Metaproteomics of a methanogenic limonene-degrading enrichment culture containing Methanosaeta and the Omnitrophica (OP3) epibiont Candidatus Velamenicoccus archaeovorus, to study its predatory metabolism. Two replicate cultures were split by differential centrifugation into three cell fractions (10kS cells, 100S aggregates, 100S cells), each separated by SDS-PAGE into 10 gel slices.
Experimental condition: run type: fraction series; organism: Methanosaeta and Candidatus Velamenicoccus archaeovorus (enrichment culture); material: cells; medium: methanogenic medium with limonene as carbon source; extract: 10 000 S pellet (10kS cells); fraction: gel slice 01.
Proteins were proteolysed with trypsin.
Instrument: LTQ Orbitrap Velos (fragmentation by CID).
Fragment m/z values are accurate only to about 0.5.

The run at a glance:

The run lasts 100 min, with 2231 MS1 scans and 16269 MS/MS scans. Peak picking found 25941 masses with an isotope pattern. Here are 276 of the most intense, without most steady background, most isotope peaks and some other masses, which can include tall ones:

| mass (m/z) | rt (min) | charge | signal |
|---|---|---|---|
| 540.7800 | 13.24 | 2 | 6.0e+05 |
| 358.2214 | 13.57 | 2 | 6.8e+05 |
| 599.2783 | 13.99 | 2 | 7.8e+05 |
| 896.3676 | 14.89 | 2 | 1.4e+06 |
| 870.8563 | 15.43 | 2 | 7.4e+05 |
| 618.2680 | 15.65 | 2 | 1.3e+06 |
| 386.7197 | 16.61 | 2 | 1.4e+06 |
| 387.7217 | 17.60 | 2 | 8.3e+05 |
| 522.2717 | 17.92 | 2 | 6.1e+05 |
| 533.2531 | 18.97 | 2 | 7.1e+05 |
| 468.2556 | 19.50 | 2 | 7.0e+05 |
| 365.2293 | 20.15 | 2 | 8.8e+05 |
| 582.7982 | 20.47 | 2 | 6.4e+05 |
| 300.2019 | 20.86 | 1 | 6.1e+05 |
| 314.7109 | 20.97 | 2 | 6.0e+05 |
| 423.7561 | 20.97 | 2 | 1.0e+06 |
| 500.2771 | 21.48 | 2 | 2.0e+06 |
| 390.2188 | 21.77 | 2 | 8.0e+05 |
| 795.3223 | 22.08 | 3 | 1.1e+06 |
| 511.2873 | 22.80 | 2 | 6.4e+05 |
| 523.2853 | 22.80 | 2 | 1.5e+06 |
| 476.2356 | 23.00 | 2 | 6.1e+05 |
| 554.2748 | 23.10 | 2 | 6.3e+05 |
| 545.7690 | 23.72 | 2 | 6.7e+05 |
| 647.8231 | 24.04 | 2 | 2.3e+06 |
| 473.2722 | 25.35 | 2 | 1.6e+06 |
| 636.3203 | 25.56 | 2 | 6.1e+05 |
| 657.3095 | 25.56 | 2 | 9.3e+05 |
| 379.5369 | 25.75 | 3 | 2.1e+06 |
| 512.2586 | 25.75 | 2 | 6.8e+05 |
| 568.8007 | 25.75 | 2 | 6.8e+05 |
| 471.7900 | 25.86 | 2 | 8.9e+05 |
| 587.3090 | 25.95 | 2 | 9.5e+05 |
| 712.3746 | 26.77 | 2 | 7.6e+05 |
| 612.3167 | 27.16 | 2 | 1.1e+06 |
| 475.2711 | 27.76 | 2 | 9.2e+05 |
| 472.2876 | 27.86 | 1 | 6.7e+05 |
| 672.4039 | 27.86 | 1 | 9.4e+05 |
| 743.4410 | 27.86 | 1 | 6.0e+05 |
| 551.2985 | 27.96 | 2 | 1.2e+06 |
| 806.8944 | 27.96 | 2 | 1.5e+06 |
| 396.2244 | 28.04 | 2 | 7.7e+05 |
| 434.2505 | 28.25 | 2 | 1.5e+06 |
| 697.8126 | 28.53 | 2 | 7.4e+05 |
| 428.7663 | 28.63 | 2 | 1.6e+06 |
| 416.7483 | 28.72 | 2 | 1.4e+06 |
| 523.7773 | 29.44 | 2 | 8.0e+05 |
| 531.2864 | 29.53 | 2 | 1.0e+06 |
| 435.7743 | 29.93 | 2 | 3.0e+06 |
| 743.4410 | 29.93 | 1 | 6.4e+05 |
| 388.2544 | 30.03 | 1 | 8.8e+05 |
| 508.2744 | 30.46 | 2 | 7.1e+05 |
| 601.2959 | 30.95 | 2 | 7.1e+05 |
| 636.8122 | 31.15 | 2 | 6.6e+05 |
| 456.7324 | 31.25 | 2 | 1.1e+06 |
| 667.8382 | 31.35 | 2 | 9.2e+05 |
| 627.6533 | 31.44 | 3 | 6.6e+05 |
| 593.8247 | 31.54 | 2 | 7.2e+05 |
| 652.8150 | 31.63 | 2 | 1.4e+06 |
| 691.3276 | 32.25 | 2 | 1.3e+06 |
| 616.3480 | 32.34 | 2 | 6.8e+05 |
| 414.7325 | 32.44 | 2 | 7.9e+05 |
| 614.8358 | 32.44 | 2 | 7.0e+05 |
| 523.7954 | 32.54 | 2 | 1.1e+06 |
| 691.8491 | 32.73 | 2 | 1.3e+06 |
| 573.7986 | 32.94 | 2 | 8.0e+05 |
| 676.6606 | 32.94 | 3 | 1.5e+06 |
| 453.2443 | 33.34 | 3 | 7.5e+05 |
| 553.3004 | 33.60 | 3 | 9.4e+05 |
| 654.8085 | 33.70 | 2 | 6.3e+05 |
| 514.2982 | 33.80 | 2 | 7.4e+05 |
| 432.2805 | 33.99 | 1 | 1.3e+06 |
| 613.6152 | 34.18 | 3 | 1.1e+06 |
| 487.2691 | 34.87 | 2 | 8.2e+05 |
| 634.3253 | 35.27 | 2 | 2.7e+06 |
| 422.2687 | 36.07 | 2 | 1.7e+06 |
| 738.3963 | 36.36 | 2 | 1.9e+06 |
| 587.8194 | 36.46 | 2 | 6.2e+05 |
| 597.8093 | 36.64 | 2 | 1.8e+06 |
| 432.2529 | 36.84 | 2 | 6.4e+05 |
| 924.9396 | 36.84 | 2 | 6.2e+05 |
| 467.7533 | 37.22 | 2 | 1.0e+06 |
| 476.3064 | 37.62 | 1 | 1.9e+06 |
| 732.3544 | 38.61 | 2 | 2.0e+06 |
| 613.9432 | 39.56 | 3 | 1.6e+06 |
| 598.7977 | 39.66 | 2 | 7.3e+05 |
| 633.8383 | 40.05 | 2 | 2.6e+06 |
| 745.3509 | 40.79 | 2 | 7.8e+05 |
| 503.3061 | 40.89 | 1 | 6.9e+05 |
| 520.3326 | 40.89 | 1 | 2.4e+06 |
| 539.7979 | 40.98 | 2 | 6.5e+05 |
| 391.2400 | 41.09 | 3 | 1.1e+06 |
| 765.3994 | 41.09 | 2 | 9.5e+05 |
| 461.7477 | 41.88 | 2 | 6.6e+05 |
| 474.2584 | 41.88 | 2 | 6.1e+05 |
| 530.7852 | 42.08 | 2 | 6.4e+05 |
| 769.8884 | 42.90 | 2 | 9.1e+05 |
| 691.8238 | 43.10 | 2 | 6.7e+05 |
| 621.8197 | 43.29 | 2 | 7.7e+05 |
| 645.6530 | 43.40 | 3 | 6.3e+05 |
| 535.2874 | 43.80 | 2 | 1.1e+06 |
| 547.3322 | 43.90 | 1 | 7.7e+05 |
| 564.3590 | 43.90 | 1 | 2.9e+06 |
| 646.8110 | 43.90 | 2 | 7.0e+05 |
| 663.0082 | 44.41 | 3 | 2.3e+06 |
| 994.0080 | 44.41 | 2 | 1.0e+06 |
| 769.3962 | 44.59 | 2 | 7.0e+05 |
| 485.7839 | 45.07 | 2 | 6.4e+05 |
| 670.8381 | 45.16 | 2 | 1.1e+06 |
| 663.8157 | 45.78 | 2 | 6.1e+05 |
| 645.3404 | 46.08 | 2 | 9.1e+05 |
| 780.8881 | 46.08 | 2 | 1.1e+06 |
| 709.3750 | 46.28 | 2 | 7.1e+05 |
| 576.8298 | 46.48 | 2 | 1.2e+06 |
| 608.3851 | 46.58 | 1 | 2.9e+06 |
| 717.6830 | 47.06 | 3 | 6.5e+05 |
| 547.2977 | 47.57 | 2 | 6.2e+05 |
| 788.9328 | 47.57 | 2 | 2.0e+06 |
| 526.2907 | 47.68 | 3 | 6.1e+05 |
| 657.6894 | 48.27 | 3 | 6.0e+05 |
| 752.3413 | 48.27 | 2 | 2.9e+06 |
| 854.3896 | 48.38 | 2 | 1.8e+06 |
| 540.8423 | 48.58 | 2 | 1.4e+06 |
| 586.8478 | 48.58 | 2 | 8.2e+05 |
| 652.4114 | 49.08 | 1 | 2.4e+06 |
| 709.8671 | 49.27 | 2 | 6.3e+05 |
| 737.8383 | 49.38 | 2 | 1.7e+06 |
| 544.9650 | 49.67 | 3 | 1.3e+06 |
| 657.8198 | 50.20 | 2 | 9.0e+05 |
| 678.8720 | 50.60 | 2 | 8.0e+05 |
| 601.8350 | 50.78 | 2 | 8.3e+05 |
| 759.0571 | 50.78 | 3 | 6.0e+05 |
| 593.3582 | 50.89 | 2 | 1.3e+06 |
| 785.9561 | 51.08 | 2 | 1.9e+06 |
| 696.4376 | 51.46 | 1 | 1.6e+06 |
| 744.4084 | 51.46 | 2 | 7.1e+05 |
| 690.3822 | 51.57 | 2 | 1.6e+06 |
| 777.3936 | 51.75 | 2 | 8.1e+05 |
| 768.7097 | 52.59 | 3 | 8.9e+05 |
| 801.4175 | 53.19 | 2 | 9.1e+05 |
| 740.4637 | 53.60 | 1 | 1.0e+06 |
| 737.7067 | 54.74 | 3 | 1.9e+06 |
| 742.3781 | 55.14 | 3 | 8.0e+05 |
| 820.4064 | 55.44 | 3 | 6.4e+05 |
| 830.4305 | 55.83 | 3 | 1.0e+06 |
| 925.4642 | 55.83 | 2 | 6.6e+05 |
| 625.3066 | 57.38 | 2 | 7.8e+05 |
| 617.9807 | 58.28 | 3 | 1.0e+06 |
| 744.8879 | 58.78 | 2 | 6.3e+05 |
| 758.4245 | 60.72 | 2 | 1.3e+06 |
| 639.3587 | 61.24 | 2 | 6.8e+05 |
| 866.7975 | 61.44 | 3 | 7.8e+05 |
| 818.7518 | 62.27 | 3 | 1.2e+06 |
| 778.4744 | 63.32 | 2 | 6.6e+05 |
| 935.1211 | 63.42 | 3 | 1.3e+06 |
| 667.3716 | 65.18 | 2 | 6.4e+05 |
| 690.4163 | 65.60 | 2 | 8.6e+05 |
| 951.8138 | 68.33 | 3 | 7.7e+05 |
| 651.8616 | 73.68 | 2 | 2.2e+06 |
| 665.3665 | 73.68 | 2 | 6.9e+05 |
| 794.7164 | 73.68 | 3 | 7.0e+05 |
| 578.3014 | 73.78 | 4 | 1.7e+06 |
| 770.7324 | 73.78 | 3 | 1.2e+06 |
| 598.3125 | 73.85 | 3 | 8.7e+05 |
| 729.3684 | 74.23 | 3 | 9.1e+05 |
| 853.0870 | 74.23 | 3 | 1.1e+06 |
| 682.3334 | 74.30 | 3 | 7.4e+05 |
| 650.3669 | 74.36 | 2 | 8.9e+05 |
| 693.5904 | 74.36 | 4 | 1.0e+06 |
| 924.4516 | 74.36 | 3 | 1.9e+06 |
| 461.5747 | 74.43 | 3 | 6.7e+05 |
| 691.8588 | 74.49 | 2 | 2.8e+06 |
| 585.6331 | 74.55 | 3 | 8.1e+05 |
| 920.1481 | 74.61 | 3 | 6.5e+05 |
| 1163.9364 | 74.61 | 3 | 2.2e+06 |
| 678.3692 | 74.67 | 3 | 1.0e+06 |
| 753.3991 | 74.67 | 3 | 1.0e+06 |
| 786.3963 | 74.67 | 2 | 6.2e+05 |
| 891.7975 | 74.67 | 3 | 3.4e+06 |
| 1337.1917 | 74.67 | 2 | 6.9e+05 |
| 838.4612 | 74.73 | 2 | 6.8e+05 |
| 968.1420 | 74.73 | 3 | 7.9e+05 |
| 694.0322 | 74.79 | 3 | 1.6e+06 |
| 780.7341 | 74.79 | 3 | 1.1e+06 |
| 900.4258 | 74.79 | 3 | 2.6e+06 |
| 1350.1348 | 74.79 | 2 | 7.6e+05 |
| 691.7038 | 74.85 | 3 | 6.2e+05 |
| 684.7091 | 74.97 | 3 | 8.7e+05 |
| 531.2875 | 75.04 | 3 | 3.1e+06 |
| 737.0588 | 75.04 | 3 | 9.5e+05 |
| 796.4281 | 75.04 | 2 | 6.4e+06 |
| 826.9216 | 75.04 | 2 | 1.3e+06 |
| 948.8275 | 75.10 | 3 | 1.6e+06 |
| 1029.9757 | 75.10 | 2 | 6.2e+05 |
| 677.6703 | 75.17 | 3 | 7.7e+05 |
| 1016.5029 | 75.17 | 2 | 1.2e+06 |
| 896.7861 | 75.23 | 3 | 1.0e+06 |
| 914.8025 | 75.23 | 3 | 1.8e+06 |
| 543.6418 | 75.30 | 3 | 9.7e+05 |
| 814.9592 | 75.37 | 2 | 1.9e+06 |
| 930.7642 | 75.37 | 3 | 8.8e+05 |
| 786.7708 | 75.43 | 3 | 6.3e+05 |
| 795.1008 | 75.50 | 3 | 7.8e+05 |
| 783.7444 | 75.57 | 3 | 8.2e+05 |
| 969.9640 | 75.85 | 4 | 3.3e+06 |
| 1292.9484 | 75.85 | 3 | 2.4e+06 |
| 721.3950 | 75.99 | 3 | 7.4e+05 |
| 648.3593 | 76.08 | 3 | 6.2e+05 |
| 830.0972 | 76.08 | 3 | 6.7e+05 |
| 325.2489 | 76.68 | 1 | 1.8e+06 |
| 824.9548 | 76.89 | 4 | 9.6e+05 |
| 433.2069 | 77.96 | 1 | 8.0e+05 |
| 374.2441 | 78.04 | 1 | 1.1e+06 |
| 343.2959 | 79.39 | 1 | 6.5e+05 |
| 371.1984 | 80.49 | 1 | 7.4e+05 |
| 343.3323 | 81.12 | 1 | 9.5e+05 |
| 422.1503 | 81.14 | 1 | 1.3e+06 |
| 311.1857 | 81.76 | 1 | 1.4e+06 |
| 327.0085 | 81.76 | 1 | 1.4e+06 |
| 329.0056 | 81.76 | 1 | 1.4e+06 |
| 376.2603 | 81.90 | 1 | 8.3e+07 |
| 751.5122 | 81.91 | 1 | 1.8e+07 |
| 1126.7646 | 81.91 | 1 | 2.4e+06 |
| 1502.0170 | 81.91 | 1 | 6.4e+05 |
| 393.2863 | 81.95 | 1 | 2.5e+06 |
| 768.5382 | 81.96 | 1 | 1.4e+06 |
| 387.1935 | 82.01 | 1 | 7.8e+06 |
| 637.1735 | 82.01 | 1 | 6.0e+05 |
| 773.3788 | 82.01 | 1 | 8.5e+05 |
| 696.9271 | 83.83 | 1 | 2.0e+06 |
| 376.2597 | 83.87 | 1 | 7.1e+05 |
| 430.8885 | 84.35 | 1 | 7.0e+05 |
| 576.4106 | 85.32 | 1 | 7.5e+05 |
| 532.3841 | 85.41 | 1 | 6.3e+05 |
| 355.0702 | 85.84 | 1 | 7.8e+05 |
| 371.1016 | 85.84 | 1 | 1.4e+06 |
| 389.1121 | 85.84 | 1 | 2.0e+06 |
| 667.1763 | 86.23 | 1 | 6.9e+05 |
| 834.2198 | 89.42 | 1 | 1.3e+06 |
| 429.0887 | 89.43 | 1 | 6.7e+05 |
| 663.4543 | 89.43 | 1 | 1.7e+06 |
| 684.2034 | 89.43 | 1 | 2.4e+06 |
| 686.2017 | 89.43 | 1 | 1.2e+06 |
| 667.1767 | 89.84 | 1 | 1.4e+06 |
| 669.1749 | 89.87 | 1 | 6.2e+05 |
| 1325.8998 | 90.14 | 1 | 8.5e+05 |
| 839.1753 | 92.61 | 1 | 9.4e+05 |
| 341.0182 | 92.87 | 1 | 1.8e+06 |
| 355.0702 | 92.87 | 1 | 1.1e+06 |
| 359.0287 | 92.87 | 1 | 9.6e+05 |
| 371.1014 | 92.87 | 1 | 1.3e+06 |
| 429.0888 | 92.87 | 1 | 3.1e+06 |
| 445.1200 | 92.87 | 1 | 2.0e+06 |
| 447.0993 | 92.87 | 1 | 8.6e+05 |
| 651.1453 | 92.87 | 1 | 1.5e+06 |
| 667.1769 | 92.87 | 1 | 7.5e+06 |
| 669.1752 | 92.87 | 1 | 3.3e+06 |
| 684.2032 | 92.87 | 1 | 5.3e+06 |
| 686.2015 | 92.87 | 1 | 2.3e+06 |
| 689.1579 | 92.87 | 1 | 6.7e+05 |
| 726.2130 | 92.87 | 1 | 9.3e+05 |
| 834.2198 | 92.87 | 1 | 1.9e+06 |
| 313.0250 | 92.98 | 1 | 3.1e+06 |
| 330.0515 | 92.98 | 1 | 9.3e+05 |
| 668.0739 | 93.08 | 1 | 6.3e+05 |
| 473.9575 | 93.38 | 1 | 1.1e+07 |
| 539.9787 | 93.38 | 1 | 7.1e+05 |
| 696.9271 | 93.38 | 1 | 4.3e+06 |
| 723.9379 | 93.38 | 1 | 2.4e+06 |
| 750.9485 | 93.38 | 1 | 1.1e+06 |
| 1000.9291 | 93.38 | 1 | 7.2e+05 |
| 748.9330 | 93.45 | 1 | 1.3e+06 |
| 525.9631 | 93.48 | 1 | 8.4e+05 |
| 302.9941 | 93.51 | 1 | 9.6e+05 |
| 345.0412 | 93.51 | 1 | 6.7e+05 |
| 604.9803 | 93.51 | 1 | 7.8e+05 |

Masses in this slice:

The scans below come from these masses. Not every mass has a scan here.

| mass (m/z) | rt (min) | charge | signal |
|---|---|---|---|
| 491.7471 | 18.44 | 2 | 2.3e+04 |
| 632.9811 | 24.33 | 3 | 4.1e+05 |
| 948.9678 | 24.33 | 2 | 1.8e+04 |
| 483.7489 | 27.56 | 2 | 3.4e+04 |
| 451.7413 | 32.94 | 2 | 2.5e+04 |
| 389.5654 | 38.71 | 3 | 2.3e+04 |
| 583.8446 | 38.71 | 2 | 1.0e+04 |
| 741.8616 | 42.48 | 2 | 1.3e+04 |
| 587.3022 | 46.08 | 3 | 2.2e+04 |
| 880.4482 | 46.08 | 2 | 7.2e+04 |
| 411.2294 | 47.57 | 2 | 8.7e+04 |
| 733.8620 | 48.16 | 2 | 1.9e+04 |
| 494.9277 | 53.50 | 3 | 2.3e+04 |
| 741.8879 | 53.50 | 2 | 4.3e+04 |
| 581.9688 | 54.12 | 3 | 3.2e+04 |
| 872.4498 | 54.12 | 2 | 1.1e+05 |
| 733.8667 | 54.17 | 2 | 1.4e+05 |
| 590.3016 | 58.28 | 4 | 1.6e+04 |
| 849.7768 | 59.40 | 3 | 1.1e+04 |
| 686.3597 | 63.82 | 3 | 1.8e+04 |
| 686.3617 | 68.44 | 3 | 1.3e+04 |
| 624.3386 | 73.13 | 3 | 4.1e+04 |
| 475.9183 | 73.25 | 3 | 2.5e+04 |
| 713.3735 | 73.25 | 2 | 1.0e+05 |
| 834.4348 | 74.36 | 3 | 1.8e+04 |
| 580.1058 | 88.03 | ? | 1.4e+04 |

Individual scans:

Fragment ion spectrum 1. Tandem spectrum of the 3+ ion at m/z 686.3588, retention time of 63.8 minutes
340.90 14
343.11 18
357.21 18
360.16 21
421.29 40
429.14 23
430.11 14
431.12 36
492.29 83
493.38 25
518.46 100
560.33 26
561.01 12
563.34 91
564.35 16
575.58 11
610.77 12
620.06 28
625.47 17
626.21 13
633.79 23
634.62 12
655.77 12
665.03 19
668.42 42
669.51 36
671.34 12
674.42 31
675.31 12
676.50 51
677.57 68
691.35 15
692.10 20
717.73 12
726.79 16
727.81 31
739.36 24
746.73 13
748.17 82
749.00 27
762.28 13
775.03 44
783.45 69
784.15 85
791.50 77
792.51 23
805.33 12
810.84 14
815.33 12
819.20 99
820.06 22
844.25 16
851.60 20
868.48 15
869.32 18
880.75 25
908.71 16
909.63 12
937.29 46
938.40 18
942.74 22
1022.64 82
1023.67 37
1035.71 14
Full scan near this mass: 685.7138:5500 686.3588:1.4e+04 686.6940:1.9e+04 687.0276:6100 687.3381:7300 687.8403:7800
Interpretation: AIIMAHTLGNPFDLAAVM(ox)R
Conf.: 99%
Next best: none in contention
Ions assigned: y9^2 518.46; b16^2 819.20; y5 563.34; y4 492.29; b10 1022.64; b14^2 748.17; y7 791.50; b15^2 783.45; y6 676.50; y17^2 937.29; y3 421.29; b10 iso1 1023.67; b11^2 560.33; y16^2 880.75; y4 iso1 493.38; y7 iso1 792.51; b8 851.60; y5 iso1 564.35; b13^2 691.35; b17^2 868.48; y9 1035.71; y15^2 815.33; y10^2 575.58

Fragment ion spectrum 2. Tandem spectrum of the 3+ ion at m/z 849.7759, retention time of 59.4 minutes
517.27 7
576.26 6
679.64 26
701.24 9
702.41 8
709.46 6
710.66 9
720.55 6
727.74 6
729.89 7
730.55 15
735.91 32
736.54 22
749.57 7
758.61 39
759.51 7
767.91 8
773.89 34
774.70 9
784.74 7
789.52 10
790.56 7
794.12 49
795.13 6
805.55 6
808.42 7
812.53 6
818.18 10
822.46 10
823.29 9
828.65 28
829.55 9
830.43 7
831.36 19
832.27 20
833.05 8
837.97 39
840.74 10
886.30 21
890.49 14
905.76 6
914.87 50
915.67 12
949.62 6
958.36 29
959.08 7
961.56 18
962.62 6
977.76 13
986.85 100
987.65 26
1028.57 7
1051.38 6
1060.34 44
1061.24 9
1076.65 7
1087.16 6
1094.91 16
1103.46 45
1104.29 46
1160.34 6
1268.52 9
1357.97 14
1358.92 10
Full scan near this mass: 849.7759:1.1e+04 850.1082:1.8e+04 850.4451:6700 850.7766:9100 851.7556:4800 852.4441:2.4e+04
Interpretation: LDISM(ox)GSGALAGTPIASSIYTHQIK
Conf.: 99%
Next best: none in contention
Ions assigned: y20^2 986.85; y18^2 914.87; y15^2 794.12; y22^2 1103.46; y21^2 1060.34; y14^2 758.61; y23^3 773.89; y19^2 958.36; y12^2 679.64; b16^2 736.54; y17^2 886.30; b10 or b20^2 961.56; y12 1357.97; y20-H2O^2 977.76; y12 iso1 1358.92; y6 789.52; b15^2 or y21-H2O^3 701.24; y9 1076.65; y13^2 729.89; b5 576.26; y23^2 1160.34

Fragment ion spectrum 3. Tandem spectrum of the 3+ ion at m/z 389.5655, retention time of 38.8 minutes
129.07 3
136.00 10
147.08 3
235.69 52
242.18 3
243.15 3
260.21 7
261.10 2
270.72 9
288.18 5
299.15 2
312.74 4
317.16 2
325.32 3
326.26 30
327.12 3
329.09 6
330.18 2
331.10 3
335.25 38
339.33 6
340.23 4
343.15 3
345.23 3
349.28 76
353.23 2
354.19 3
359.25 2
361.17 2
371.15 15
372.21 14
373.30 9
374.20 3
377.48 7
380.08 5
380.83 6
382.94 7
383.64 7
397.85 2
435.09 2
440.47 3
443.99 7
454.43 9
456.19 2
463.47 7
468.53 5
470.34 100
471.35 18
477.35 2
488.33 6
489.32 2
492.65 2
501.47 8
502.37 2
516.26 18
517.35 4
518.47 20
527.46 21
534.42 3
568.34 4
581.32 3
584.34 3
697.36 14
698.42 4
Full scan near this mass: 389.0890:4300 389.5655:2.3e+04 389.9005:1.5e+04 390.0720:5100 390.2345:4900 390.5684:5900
Interpretation: LKYYEPLLK
Conf.: 99%
Next best: none in contention
Ions assigned: y4 470.34; b5^2 349.28; y4^2 235.69; y8^2 527.46; y8-H2O^2 518.47; y4 iso1 471.35; b5 697.36; Y immonium 136.00; b7^2 or y7-H2O^2 454.43; y2 260.21; b5 iso1 698.42; b4 568.34; y1 147.08

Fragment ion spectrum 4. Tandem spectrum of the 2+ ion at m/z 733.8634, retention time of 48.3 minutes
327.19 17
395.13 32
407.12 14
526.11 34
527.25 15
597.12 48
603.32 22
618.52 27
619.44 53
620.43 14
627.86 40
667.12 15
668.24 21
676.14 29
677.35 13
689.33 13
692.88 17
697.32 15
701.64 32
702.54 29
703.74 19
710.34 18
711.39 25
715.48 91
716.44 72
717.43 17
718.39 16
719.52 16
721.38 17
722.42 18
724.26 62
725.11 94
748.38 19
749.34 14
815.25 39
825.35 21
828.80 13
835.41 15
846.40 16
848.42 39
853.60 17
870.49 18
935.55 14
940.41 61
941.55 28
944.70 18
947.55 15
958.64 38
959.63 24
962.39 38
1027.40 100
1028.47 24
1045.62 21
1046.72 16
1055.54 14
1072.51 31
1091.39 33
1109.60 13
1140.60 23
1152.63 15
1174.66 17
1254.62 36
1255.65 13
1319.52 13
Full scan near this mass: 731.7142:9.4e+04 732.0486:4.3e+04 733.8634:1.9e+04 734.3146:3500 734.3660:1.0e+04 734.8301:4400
Interpretation: IVNLSDDIAMTM(ox)K
Conf.: 98%
Next best: none in contention
Ions assigned: y9 1027.40; prec-H2O^2 725.11; y8 940.41; y5 597.12; y11^2 627.86; y11 1254.62; y4 526.11; y3 395.13; b10 1072.51; y9 iso1 1028.47; y10 1140.60; y7 825.35; b8 870.49; y6 710.34; b3 327.19; b10-NH3 1055.54; y11 iso1 1255.65

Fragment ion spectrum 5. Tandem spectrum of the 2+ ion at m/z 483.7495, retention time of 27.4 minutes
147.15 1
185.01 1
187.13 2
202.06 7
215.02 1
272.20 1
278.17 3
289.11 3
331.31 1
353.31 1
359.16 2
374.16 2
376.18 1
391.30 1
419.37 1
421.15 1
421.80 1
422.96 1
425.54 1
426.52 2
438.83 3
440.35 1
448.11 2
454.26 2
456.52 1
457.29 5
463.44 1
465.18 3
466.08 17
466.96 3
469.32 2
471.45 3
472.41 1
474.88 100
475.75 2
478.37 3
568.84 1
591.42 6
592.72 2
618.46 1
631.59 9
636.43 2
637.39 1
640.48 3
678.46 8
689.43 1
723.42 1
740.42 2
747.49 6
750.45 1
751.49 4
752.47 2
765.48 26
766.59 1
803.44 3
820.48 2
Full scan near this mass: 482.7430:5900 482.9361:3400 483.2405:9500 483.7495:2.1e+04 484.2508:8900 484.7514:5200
Interpretation: SNSSLSLMK
Conf.: 99%
Next best: none in contention
Ions assigned: prec-H2O^2 474.88; y7 765.48; y6 678.46; b2 202.06; y5 591.42; y7-H2O 747.49; b8-NH3 803.44; b3 289.11; y2 278.17; y4 478.37; y7 iso1 766.59

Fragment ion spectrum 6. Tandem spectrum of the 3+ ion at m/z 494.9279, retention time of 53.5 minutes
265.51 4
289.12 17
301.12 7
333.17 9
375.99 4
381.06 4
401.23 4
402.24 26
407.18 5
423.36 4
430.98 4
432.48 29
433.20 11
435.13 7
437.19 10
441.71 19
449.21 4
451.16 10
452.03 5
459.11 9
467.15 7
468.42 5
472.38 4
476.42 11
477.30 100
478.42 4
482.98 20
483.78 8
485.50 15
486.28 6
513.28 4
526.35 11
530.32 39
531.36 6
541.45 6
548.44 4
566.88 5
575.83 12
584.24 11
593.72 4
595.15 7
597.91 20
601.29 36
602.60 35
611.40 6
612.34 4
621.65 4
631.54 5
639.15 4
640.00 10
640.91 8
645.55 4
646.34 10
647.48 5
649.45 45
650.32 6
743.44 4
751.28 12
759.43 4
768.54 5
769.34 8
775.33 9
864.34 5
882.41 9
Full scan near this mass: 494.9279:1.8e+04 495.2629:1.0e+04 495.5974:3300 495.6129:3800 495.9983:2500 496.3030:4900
Interpretation: NAFVYSSLAQLNR
Conf.: 99%
Next best: none in contention
Ions assigned: b9^2 477.30; y11^2 649.45; y4 530.32; y5 601.29; y3 402.24; b11^2 597.91; b8^2 441.71; y2 289.12; y10^2 575.83; y9^2 526.35; b3 333.17; b8 882.41; b7 769.34; y4 iso1 531.36; y4-NH3 513.28; y7^2 401.23

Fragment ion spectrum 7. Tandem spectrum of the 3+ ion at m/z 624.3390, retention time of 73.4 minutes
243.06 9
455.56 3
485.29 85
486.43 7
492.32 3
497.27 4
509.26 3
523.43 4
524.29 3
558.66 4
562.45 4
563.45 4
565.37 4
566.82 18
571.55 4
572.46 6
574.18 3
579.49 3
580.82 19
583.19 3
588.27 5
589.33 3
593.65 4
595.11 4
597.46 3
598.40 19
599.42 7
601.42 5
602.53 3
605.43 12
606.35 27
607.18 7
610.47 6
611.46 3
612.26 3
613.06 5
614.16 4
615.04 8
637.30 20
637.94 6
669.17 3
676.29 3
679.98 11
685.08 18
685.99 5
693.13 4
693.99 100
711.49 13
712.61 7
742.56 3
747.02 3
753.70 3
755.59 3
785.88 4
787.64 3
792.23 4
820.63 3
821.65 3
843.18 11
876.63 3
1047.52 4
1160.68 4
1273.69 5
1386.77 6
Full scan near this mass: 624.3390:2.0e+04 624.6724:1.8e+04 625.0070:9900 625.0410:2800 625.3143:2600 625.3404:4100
Interpretation: DANFGEGLKDILLPVGGR
Conf.: 99%
Next best: none in contention
Ions assigned: b13^2 693.99; y5 485.29; a6 606.35; b12^2 637.30; y6 598.40; b11^2 580.82; b13-H2O^2 685.08; y7 711.49; y16^2 843.18; y5^2 243.06; y6 iso1 599.42; y5 iso1 486.43; b13 1386.77; b12 1273.69; b11 1160.68; b10 1047.52; b16^2 820.63; b14^2 742.56

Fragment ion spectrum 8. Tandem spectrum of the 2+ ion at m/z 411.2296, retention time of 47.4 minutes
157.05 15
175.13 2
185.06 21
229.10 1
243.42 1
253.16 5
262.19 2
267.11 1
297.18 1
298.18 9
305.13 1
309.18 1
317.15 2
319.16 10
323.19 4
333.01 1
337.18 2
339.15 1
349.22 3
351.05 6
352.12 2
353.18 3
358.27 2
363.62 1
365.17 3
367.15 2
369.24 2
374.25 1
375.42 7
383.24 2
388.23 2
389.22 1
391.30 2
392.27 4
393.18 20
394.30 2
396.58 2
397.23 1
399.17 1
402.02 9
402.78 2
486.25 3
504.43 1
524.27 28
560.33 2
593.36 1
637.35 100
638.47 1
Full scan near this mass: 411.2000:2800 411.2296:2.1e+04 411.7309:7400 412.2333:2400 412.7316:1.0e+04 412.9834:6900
Interpretation: ALLDFSR
Conf.: 99%
Next best: none in contention
Ions assigned: y5 637.35; y4 524.27; b2 185.06; a2 or y1-H2O 157.05; y5^2 319.16; b3 298.18; prec-H2O^2 402.02; y3-NH3 392.27; y5 iso1 638.47

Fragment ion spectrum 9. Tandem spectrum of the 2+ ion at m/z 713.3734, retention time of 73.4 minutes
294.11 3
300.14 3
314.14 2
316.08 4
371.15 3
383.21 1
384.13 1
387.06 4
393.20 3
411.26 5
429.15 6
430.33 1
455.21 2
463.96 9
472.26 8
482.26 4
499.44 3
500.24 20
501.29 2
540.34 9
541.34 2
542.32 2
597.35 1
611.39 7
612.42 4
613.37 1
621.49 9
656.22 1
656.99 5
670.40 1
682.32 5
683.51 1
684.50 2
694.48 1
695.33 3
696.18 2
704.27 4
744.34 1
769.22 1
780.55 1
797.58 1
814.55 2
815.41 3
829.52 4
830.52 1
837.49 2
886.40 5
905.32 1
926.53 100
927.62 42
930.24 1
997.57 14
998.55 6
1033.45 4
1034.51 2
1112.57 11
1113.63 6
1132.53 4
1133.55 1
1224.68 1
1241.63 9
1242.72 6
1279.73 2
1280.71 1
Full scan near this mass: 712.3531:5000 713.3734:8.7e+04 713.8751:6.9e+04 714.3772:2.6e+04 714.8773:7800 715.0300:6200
Interpretation: LAEDAPFAAFVFK
Conf.: 99%
Next best: none in contention
Ions assigned: y8 926.53; y8 iso1 927.62; b5 500.24; y9 997.57; y10 1112.57; y11^2 621.49; y11 1241.63; y4 540.34; y8^2 463.96; a5 472.26; y5 611.39; y9 iso1 998.55; y11 iso1 1242.72; y10 iso1 1113.63; b4 429.15; y6 682.32; b9 886.40; b4-H2O 411.26; y12^2 656.99; b11 1132.53; y7 829.52; b5-H2O 482.26; b10 1033.45; y3 393.20; b8 815.41; y9^2 499.44; y2 294.11; b5 iso1 501.29; y4 iso1 541.34; b10 iso1 1034.51; b11 iso1 1133.55; y7 iso1 830.52; y6 iso1 683.51; b4 iso1 430.33; b7 744.34

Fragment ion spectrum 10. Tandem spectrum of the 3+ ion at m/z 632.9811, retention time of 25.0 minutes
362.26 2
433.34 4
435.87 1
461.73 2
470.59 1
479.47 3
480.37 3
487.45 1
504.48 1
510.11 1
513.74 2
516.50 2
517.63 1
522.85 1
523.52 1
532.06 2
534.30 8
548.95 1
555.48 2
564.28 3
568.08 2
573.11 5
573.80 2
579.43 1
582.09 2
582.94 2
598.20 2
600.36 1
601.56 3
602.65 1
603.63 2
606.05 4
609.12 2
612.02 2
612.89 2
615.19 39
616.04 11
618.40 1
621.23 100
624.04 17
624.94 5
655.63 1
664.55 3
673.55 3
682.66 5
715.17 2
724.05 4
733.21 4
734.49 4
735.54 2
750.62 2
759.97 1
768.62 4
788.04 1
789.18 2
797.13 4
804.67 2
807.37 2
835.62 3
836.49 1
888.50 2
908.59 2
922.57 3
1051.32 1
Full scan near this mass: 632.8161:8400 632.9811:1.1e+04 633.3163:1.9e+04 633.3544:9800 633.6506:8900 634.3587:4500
Interpretation: FHVTTSAGSSSTTVTAGGTK
Conf.: 99%
Next best: none in contention
Ions assigned: b13-H2O^2 624.04; y6 534.30; y5 433.34; y8 734.49; b17^2 797.13; b16^2 768.62; y9 835.62; y10 922.57; y14^2 612.89; y4 362.26; y8 iso1 735.54; y9 iso1 836.49

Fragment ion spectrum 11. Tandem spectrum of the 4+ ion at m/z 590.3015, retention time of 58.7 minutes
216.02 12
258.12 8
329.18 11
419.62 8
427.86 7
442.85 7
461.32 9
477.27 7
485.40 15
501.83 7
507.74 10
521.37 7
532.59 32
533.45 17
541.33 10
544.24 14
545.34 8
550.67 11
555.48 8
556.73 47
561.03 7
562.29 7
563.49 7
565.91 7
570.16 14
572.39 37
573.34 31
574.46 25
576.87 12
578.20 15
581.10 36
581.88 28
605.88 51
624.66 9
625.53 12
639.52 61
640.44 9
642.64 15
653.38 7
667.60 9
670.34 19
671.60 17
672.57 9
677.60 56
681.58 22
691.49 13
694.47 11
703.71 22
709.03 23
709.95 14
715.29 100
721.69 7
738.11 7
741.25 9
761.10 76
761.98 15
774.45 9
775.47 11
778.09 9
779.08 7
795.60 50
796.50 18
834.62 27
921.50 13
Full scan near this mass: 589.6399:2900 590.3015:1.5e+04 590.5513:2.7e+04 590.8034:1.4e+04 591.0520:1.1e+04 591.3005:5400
Interpretation: SQLSQFM(ox)DQVNPLAELTHKR
Conf.: 99%
Next best: none in contention
Ions assigned: y18^3 715.29; y13^2 761.10; y11^2 639.52; y17^3 677.60; y15^3 605.88; y14^3 556.73; y14^2 834.62; y12^2 703.71; b5 544.24; b6 691.49; b2 216.02; b3 329.18; y13^3 507.74; y4 541.33; y7^2 427.86

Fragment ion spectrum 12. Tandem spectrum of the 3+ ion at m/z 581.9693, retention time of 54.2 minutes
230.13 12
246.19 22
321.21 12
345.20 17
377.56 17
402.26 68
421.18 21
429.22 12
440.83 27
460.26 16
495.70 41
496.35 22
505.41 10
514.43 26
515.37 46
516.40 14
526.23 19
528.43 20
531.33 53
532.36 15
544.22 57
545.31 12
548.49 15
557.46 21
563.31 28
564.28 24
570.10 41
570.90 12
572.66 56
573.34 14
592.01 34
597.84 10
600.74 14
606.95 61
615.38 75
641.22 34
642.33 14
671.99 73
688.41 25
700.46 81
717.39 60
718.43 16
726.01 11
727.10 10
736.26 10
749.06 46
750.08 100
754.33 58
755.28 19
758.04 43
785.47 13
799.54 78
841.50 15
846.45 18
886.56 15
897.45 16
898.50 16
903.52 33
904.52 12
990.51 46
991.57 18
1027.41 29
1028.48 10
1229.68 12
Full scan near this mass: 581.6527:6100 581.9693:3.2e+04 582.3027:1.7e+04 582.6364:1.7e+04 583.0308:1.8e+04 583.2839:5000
Interpretation: TQGAADPLSGEMALGVVK
Conf.: 99%
Next best: none in contention
Ions assigned: b16^2 750.08; b15^2 700.46; b17^2 799.54; b13^2 615.38; b14^2 671.99; y4 402.26; y7 717.39; b8 754.33; b6 544.22; y5 515.37; y10 990.51; y16^2 758.04; y10^2 495.70; b7 641.22; y9 903.52; b11 1027.41; b10-H2O^2 440.83; b11^2 514.43; y2 246.19; b9^2 421.18; b8 iso1 755.28; b6-H2O 526.23; y8 846.45; y10 iso1 991.57; y3 345.20; y7 iso1 718.43; b9 841.50; b7 iso1 642.33; y12^2 600.74; y5 iso1 516.40; b5 429.22; b2 230.13; b13 1229.68; b6 iso1 545.31; y9 iso1 904.52; b11 iso1 1028.48; b8-H2O 736.26; b11-H2O^2 505.41

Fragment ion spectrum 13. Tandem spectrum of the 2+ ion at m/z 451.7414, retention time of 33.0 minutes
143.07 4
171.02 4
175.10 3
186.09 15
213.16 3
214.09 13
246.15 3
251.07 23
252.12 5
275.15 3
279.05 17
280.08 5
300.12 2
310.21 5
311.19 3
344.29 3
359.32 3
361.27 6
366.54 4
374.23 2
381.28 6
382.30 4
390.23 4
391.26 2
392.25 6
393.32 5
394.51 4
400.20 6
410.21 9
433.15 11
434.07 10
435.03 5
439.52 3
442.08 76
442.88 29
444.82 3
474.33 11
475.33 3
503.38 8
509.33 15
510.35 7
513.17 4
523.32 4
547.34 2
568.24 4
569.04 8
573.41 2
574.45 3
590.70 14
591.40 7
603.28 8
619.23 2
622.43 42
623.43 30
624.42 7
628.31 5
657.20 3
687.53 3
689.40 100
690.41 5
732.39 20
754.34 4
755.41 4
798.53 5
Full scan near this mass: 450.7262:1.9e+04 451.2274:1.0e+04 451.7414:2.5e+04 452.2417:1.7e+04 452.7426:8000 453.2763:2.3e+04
Interpretation: NVWLDQK
Conf.: 95%
Next best: none in contention
Ions assigned: y5 689.40; a2 186.09; b2 214.09; y4 503.38; b3 400.20; y5 iso1 690.41; b5 628.31; y3 390.23; b4 513.17; y2 275.15

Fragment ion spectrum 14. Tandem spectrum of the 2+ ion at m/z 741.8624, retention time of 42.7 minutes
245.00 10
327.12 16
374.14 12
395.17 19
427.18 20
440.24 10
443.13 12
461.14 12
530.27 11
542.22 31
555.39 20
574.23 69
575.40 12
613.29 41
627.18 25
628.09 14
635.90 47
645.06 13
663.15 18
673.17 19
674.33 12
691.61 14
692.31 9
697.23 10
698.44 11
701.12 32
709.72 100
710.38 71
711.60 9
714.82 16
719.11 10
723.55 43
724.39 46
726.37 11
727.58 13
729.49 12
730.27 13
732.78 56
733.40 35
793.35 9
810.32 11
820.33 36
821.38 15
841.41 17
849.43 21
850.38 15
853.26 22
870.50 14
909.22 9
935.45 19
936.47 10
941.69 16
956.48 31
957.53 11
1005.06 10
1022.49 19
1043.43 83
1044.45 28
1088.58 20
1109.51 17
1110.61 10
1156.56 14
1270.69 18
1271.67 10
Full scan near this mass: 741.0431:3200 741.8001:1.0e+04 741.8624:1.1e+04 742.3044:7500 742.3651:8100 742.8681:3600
Compared with scan 4, this peptide measures about 16.00 Da heavier. Shared peaks include scan 4's b3, b8 and y3. Moved by the same mass: scan 4's b10 to 1088.58, y4 to 542.22, y5 to 613.29, y6 to 726.37, y7 to 841.41.
Interpretation: IVNLSDDIAM(ox)TM(ox)K
Conf.: 99%
Next best: none in contention
Ions assigned: y9 1043.43; prec-H2O^2 732.78; y11^2 635.90; y5 613.29; y8 956.48; y4 542.22; y9 iso1 1044.45; b10 1088.58; y3 395.17; y11 1270.69; y7 841.41; b3 327.12; y10 1156.56; b8 870.50; y6 726.37; y8 iso1 957.53; b4 440.24; y11 iso1 1271.67

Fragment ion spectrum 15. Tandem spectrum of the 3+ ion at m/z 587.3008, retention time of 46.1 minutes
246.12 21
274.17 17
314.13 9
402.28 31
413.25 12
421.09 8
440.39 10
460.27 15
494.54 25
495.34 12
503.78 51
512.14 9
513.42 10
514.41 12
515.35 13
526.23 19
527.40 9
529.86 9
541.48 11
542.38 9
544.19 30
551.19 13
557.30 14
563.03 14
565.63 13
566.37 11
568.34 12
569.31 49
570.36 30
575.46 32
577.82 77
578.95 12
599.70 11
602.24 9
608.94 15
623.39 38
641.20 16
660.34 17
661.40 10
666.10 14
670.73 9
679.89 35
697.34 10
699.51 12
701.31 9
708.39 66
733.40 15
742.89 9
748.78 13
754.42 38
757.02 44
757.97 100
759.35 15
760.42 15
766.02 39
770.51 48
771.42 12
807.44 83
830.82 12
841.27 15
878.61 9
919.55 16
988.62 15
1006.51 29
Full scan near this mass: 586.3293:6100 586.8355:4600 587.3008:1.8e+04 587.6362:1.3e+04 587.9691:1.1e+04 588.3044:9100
Relative to scan 12, this peptide measures about 15.99 Da heavier. Recurring here: scan 12's b6, b7, b8, b9^2, b11^2, y2, y4 and y5. Shifted by that mass, divided by the ion's charge: that scan's b13^2 to 623.39, b14^2 to 679.89, b15^2 to 708.39, b16^2 to 757.97, b17^2 to 807.44.
Interpretation: TQGAADPLSGEM(ox)ALGVVK
Conf.: 99%
Next best: none in contention
Ions assigned: b16^2 757.97; b17^2 807.44; b15^2 708.39; y10^2 503.78; y6-NH3 569.31; y16^2 766.02; b8 754.42; b13^2 623.39; b14^2 679.89; y4 402.28; b6 544.19; y10 1006.51; y2 246.12; b6-H2O 526.23; y9 919.55; b7 641.20; y7 733.40; y12^2 608.94; y9^2 460.27; y5 515.35; y6-H2O 568.34; b11^2 514.41; b9^2 421.09

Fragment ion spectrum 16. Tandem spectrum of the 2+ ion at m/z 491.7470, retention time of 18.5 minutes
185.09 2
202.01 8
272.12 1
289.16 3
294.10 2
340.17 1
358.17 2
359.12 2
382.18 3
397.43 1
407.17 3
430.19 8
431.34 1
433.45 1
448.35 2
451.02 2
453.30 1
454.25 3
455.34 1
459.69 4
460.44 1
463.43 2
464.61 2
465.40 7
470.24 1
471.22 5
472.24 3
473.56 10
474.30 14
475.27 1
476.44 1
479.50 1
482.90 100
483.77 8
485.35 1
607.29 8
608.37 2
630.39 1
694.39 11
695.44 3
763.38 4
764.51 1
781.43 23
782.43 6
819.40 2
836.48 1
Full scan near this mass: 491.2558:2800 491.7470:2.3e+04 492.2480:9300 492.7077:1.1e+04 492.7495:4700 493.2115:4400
Compared with scan 5, the neutral mass is about 16.00 Da heavier. Recurring here: scan 5's b2 and b3. Moved by the same mass: scan 5's y2 to 294.10, y5 to 607.29, y6 to 694.39, y7 to 781.43.
Interpretation: SNSSLSLM(ox)K
Conf.: 99%
Next best: none in contention
Ions assigned: prec-H2O^2 482.90; y7 781.43; y6 694.39; b2 202.01; y5 607.29; y7 iso1 782.43; b5-H2O 471.22; y7-H2O 763.38; y7-H2O^2 382.18; y6 iso1 695.44; b3 289.16; y3 407.17; y2 294.10; b8-NH3 819.40; y5 iso1 608.37; y7-H2O iso1 764.51

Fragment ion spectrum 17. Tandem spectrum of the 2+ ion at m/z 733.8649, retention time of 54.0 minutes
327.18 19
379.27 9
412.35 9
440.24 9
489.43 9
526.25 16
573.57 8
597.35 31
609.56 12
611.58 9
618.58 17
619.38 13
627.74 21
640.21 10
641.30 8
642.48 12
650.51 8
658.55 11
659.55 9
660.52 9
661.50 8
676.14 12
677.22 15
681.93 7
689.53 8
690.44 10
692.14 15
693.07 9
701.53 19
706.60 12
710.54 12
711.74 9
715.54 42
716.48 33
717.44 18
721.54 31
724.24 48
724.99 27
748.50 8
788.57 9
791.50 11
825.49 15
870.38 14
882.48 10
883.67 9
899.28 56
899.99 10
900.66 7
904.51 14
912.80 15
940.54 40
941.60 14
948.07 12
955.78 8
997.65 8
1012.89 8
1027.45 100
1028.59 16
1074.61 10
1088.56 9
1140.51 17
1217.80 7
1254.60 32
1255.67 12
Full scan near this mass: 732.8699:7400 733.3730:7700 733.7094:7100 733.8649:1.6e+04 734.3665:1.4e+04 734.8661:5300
Same precursor as scan 4, but 6 min later. A modification may sit on another residue here, which would move the fragments between the two sites. The peaks in common include scan 4's y4, y5, y6, y7, y8, y9, y10 and y11.
Interpretation: IVNLSDDIAM(ox)TMK
Conf.: 95%
Next best: none in contention
Ions assigned: y9 1027.45; y8 940.54; y11 1254.60; y5 597.35; b3 327.18; y10 1140.51; y9 iso1 1028.59; y4 526.25; y7 825.49; b8 870.38; y6 710.54; y11 iso1 1255.67; b6 642.48; b10 1088.56; a4 412.35; y3 379.27; b4 440.24

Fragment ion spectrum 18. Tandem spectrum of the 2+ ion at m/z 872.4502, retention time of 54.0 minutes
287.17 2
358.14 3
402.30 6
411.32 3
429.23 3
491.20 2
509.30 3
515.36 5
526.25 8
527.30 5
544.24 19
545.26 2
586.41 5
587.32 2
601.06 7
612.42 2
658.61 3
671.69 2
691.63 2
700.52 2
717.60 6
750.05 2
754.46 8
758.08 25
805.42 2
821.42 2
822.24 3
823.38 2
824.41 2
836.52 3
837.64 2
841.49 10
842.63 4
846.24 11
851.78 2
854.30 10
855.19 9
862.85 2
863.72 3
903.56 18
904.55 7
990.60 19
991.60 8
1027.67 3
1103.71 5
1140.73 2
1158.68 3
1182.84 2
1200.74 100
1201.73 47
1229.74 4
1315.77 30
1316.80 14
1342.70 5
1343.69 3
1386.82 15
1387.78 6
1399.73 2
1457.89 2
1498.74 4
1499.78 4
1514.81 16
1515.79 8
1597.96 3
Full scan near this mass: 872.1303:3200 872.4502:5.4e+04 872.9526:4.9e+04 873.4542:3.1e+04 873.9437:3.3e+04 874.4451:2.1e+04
Same neutral mass as scan 12, at another charge and at about the same time. Recurring here: that scan's b13, y4, y5, y7, y9, y10, y12^2 and y16^2.
Interpretation: TQGAADPLSGEMALGVVK
Conf.: 99%
Next best: none in contention
Ions assigned: y12 1200.74; y12 iso1 1201.73; y13 1315.77; y16^2 758.08; y10 990.60; b6 544.24; y9 903.56; y16 1514.81; y14 1386.82; y13 iso1 1316.80; b9 841.49; y10 iso1 991.60; b8 754.46; b6-H2O 526.25; y16 iso1 1515.79; y12^2 601.06; y9 iso1 904.55; y14 iso1 1387.78; y7 717.60; y4 402.30; b14 1342.70; y11 1103.71; y6 586.41; y5 515.36; b16 1498.74; b13 1229.74; b9 iso1 842.63; b16 iso1 1499.78; b17 1597.96; b5-H2O 411.32; b4 358.14; b11 1027.67; prec-H2O^2 863.72; b14 iso1 1343.69; b5 429.23; y13^2 658.61; b12 1158.68; b15 1399.73; y15 1457.89; y7-NH3 700.52; b9-NH3 824.41; y6 iso1 587.32; b3 287.17; b6 iso1 545.26

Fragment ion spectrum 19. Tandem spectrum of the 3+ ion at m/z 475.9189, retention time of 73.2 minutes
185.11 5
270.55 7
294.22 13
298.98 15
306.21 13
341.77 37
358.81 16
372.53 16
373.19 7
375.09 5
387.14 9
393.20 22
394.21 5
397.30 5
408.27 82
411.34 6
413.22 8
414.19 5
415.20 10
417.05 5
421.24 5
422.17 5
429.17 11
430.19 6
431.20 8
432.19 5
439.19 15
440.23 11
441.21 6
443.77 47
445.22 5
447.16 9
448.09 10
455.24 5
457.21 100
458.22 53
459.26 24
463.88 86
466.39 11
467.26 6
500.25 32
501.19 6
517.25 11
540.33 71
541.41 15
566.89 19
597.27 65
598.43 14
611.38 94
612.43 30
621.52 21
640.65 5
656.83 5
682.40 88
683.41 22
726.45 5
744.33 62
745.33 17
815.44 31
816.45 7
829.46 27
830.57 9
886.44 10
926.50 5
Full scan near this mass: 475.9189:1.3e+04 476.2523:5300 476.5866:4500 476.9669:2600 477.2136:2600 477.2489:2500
Same neutral mass as scan 9, at another charge and at about the same time. Shared peaks include scan 9's y4, y5, y6, y7, y8, y8^2, y11^2 and y12^2.
Interpretation: LAEDAPFAAFVFK
Conf.: 99%
Next best: none in contention
Ions assigned: y5 611.38; y6 682.40; y8^2 463.88; b8^2 408.27; y4 540.33; b6 597.27; b7 744.33; b9^2 443.77; y6^2 341.77; b5 500.25; b8 815.44; y5 iso1 612.43; y7 829.46; y6 iso1 683.41; y3 393.20; y11^2 621.52; b11^2 566.89; b7 iso1 745.33; y4 iso1 541.41; b6 iso1 598.43; y5^2 306.21; y2 294.22; b10^2 517.25; b4 429.17; b9 886.44; y7^2 415.20; y7 iso1 830.57; b8 iso1 816.45; b5 iso1 501.19; b2 185.11; b7-H2O 726.45; y8 926.50; y12^2 656.83; y3 iso1 394.21

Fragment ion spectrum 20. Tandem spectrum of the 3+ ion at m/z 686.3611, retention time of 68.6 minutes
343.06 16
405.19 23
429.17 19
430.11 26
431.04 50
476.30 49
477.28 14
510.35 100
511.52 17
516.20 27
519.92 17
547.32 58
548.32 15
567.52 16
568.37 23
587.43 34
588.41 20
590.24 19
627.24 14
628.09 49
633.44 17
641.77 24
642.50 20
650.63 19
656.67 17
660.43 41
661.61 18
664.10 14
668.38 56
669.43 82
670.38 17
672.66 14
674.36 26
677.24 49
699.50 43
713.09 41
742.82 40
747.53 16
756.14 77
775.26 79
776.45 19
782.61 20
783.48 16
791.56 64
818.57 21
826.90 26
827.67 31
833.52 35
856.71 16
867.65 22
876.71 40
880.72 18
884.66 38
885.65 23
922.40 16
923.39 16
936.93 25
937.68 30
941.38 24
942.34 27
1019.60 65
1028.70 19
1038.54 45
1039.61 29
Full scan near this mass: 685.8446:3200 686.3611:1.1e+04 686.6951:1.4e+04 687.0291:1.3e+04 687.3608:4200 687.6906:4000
Interpretation: AIIM(ox)AHTLGNPFDLAAVMR
Conf.: 99%
Next best: none in contention
Ions assigned: y9^2 510.35; b14^2 756.14; y9 1019.60; b15^2 791.56; y5 547.32; y4 476.30; b10 1038.54; b13^2 699.50; y6 660.43; b17^2 876.71; b10 iso1 1039.61; b18^2 942.34; b16^2 826.90; y17^2 936.93; b12^2 641.77; b11^2 568.37; y3 405.19; b17-H2O^2 or b8 867.65; b15-H2O^2 782.61; y16^2 880.72; y6 iso1 661.61; b10^2 519.92; y10^2 567.52; y8 922.40; y5 iso1 548.32; y4 iso1 477.28

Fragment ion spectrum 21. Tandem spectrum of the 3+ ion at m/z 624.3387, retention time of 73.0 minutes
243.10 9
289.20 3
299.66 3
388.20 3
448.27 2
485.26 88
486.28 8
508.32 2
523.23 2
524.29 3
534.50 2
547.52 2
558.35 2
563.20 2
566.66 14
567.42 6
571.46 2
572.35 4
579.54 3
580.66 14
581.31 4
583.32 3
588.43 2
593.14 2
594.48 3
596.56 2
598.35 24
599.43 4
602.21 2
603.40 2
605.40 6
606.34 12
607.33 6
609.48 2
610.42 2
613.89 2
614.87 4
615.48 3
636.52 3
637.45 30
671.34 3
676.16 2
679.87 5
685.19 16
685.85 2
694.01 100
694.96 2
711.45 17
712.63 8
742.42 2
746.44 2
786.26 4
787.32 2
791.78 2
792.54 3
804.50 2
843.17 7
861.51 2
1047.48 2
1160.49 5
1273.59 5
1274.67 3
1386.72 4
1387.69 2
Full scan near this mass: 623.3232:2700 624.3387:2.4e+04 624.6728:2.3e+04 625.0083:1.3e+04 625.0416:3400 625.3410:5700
Same precursor as scan 7 and at about the same time. Shared peaks include that scan's b12^2, b13, b13^2, y5, y5^2, y6, y7 and y16^2.
Interpretation: DANFGEGLKDILLPVGGR
Conf.: 99%
Next best: none in contention
Ions assigned: b13^2 694.01; y5 485.26; b12^2 637.45; y6 598.35; y7 711.45; b13-H2O^2 or b13-NH3^2 685.19; y5^2 243.10; y5 iso1 486.28; y16^2 843.17; b11 1160.49; b12 1273.59; b13 1386.72; y6 iso1 599.43; y6^2 299.66; y4 388.20; b12 iso1 1274.67; y3 289.20; b10 1047.48; b13 iso1 1387.69; y12-H2O^2 610.42

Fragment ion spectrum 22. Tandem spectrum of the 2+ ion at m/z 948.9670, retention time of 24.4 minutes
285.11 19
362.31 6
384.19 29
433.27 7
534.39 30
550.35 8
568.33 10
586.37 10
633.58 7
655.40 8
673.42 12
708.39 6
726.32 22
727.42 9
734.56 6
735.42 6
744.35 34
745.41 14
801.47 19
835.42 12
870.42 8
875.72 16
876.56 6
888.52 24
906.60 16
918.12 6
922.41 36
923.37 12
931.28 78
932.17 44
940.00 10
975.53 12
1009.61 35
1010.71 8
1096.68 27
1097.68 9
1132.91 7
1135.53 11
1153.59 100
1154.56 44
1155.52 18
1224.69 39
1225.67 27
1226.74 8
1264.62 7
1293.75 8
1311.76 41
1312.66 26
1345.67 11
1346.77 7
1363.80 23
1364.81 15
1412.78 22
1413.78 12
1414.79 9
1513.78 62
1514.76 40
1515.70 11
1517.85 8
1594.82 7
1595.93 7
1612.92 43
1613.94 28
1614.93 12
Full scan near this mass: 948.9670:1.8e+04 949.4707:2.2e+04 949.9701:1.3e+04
The same neutral mass as scan 10, at another charge. Shared peaks include that scan's y4, y5, y6, y8, y9 and y10.
Interpretation: FHVTTSAGSSSTTVTAGGTK
Conf.: 99%
Next best: none in contention
Ions assigned: y13 1153.59; y17 1513.78; y13 iso1 1154.56; y18 1612.92; y15 1311.76; y17 iso1 1514.76; y14 1224.69; y10 922.41; y11 1009.61; b7 744.35; y6 534.39; b3 384.19; y18 iso1 1613.94; y12 1096.68; y14 iso1 1225.67; y15 iso1 1312.66; b9 888.52; b14 1363.80; y16 1412.78; b7-H2O 726.32; b8 801.47; b2 285.11; y19^2 875.72; b14 iso1 1364.81; b7 iso1 745.41; y9 835.42; b6 673.42; y16 iso1 1413.78; b10 975.53; y10 iso1 923.37; b14-H2O 1345.67; b5 586.37; b5-H2O 568.33; prec-H2O^2 940.00; y12 iso1 1097.68; b7-H2O iso1 727.42; y11 iso1 1010.71; y15-H2O 1293.75; b16-H2O 1517.85; b9-H2O 870.42; b6-H2O 655.40; b14-H2O iso1 1346.77; y5 433.27; y7 633.58; y18-H2O 1594.82; b13 1264.62; y8 734.56; y4 362.31

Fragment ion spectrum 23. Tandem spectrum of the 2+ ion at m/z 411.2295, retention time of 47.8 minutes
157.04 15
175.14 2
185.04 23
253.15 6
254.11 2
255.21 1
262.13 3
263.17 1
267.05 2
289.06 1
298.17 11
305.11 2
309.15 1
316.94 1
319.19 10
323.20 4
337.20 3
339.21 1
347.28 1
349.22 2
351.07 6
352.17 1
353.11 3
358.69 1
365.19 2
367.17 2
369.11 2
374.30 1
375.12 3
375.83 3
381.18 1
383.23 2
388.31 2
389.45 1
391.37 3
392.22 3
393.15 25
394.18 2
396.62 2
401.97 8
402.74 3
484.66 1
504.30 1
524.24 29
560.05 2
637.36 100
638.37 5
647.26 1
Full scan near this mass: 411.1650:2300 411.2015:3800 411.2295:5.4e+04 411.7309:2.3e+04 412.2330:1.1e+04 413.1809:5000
Same precursor as scan 8 and at about the same time. The peaks in common include that scan's b2, b3, y4, y5 and y5^2.
Interpretation: ALLDFSR
Conf.: 98%
Next best: none in contention
Ions assigned: y5 637.36; y4 524.24; b2 185.04; y1-H2O or a2 157.04; b3 298.17; y5^2 319.19; y5 iso1 638.37; y2 262.13; y6^2 375.83

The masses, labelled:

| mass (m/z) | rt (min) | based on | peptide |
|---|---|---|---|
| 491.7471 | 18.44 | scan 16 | SNSSLSLM(ox)K |
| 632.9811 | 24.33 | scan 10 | FHVTTSAGSSSTTVTAGGTK |
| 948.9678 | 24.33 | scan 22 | FHVTTSAGSSSTTVTAGGTK |
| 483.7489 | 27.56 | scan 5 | SNSSLSLMK |
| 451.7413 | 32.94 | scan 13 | NVWLDQK |
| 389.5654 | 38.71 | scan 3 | LKYYEPLLK |
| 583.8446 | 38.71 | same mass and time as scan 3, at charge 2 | LKYYEPLLK |
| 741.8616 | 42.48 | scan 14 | IVNLSDDIAM(ox)TM(ox)K |
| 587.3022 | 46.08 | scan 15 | TQGAADPLSGEM(ox)ALGVVK |
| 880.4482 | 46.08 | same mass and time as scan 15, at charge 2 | TQGAADPLSGEM(ox)ALGVVK |
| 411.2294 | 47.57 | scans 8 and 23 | ALLDFSR |
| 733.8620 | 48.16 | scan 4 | IVNLSDDIAMTM(ox)K |
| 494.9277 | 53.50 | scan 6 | NAFVYSSLAQLNR |
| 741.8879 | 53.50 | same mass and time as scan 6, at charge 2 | NAFVYSSLAQLNR |
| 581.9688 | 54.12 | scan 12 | TQGAADPLSGEMALGVVK |
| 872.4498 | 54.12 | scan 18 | TQGAADPLSGEMALGVVK |
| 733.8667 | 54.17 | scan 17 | IVNLSDDIAM(ox)TMK |
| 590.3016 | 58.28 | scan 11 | SQLSQFM(ox)DQVNPLAELTHKR |
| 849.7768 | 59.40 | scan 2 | LDISM(ox)GSGALAGTPIASSIYTHQIK |
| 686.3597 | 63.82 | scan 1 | AIIMAHTLGNPFDLAAVM(ox)R |
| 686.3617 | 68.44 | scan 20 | AIIM(ox)AHTLGNPFDLAAVMR |
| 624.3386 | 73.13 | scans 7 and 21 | DANFGEGLKDILLPVGGR |
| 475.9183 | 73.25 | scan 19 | LAEDAPFAAFVFK |
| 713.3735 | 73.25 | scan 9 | LAEDAPFAAFVFK |
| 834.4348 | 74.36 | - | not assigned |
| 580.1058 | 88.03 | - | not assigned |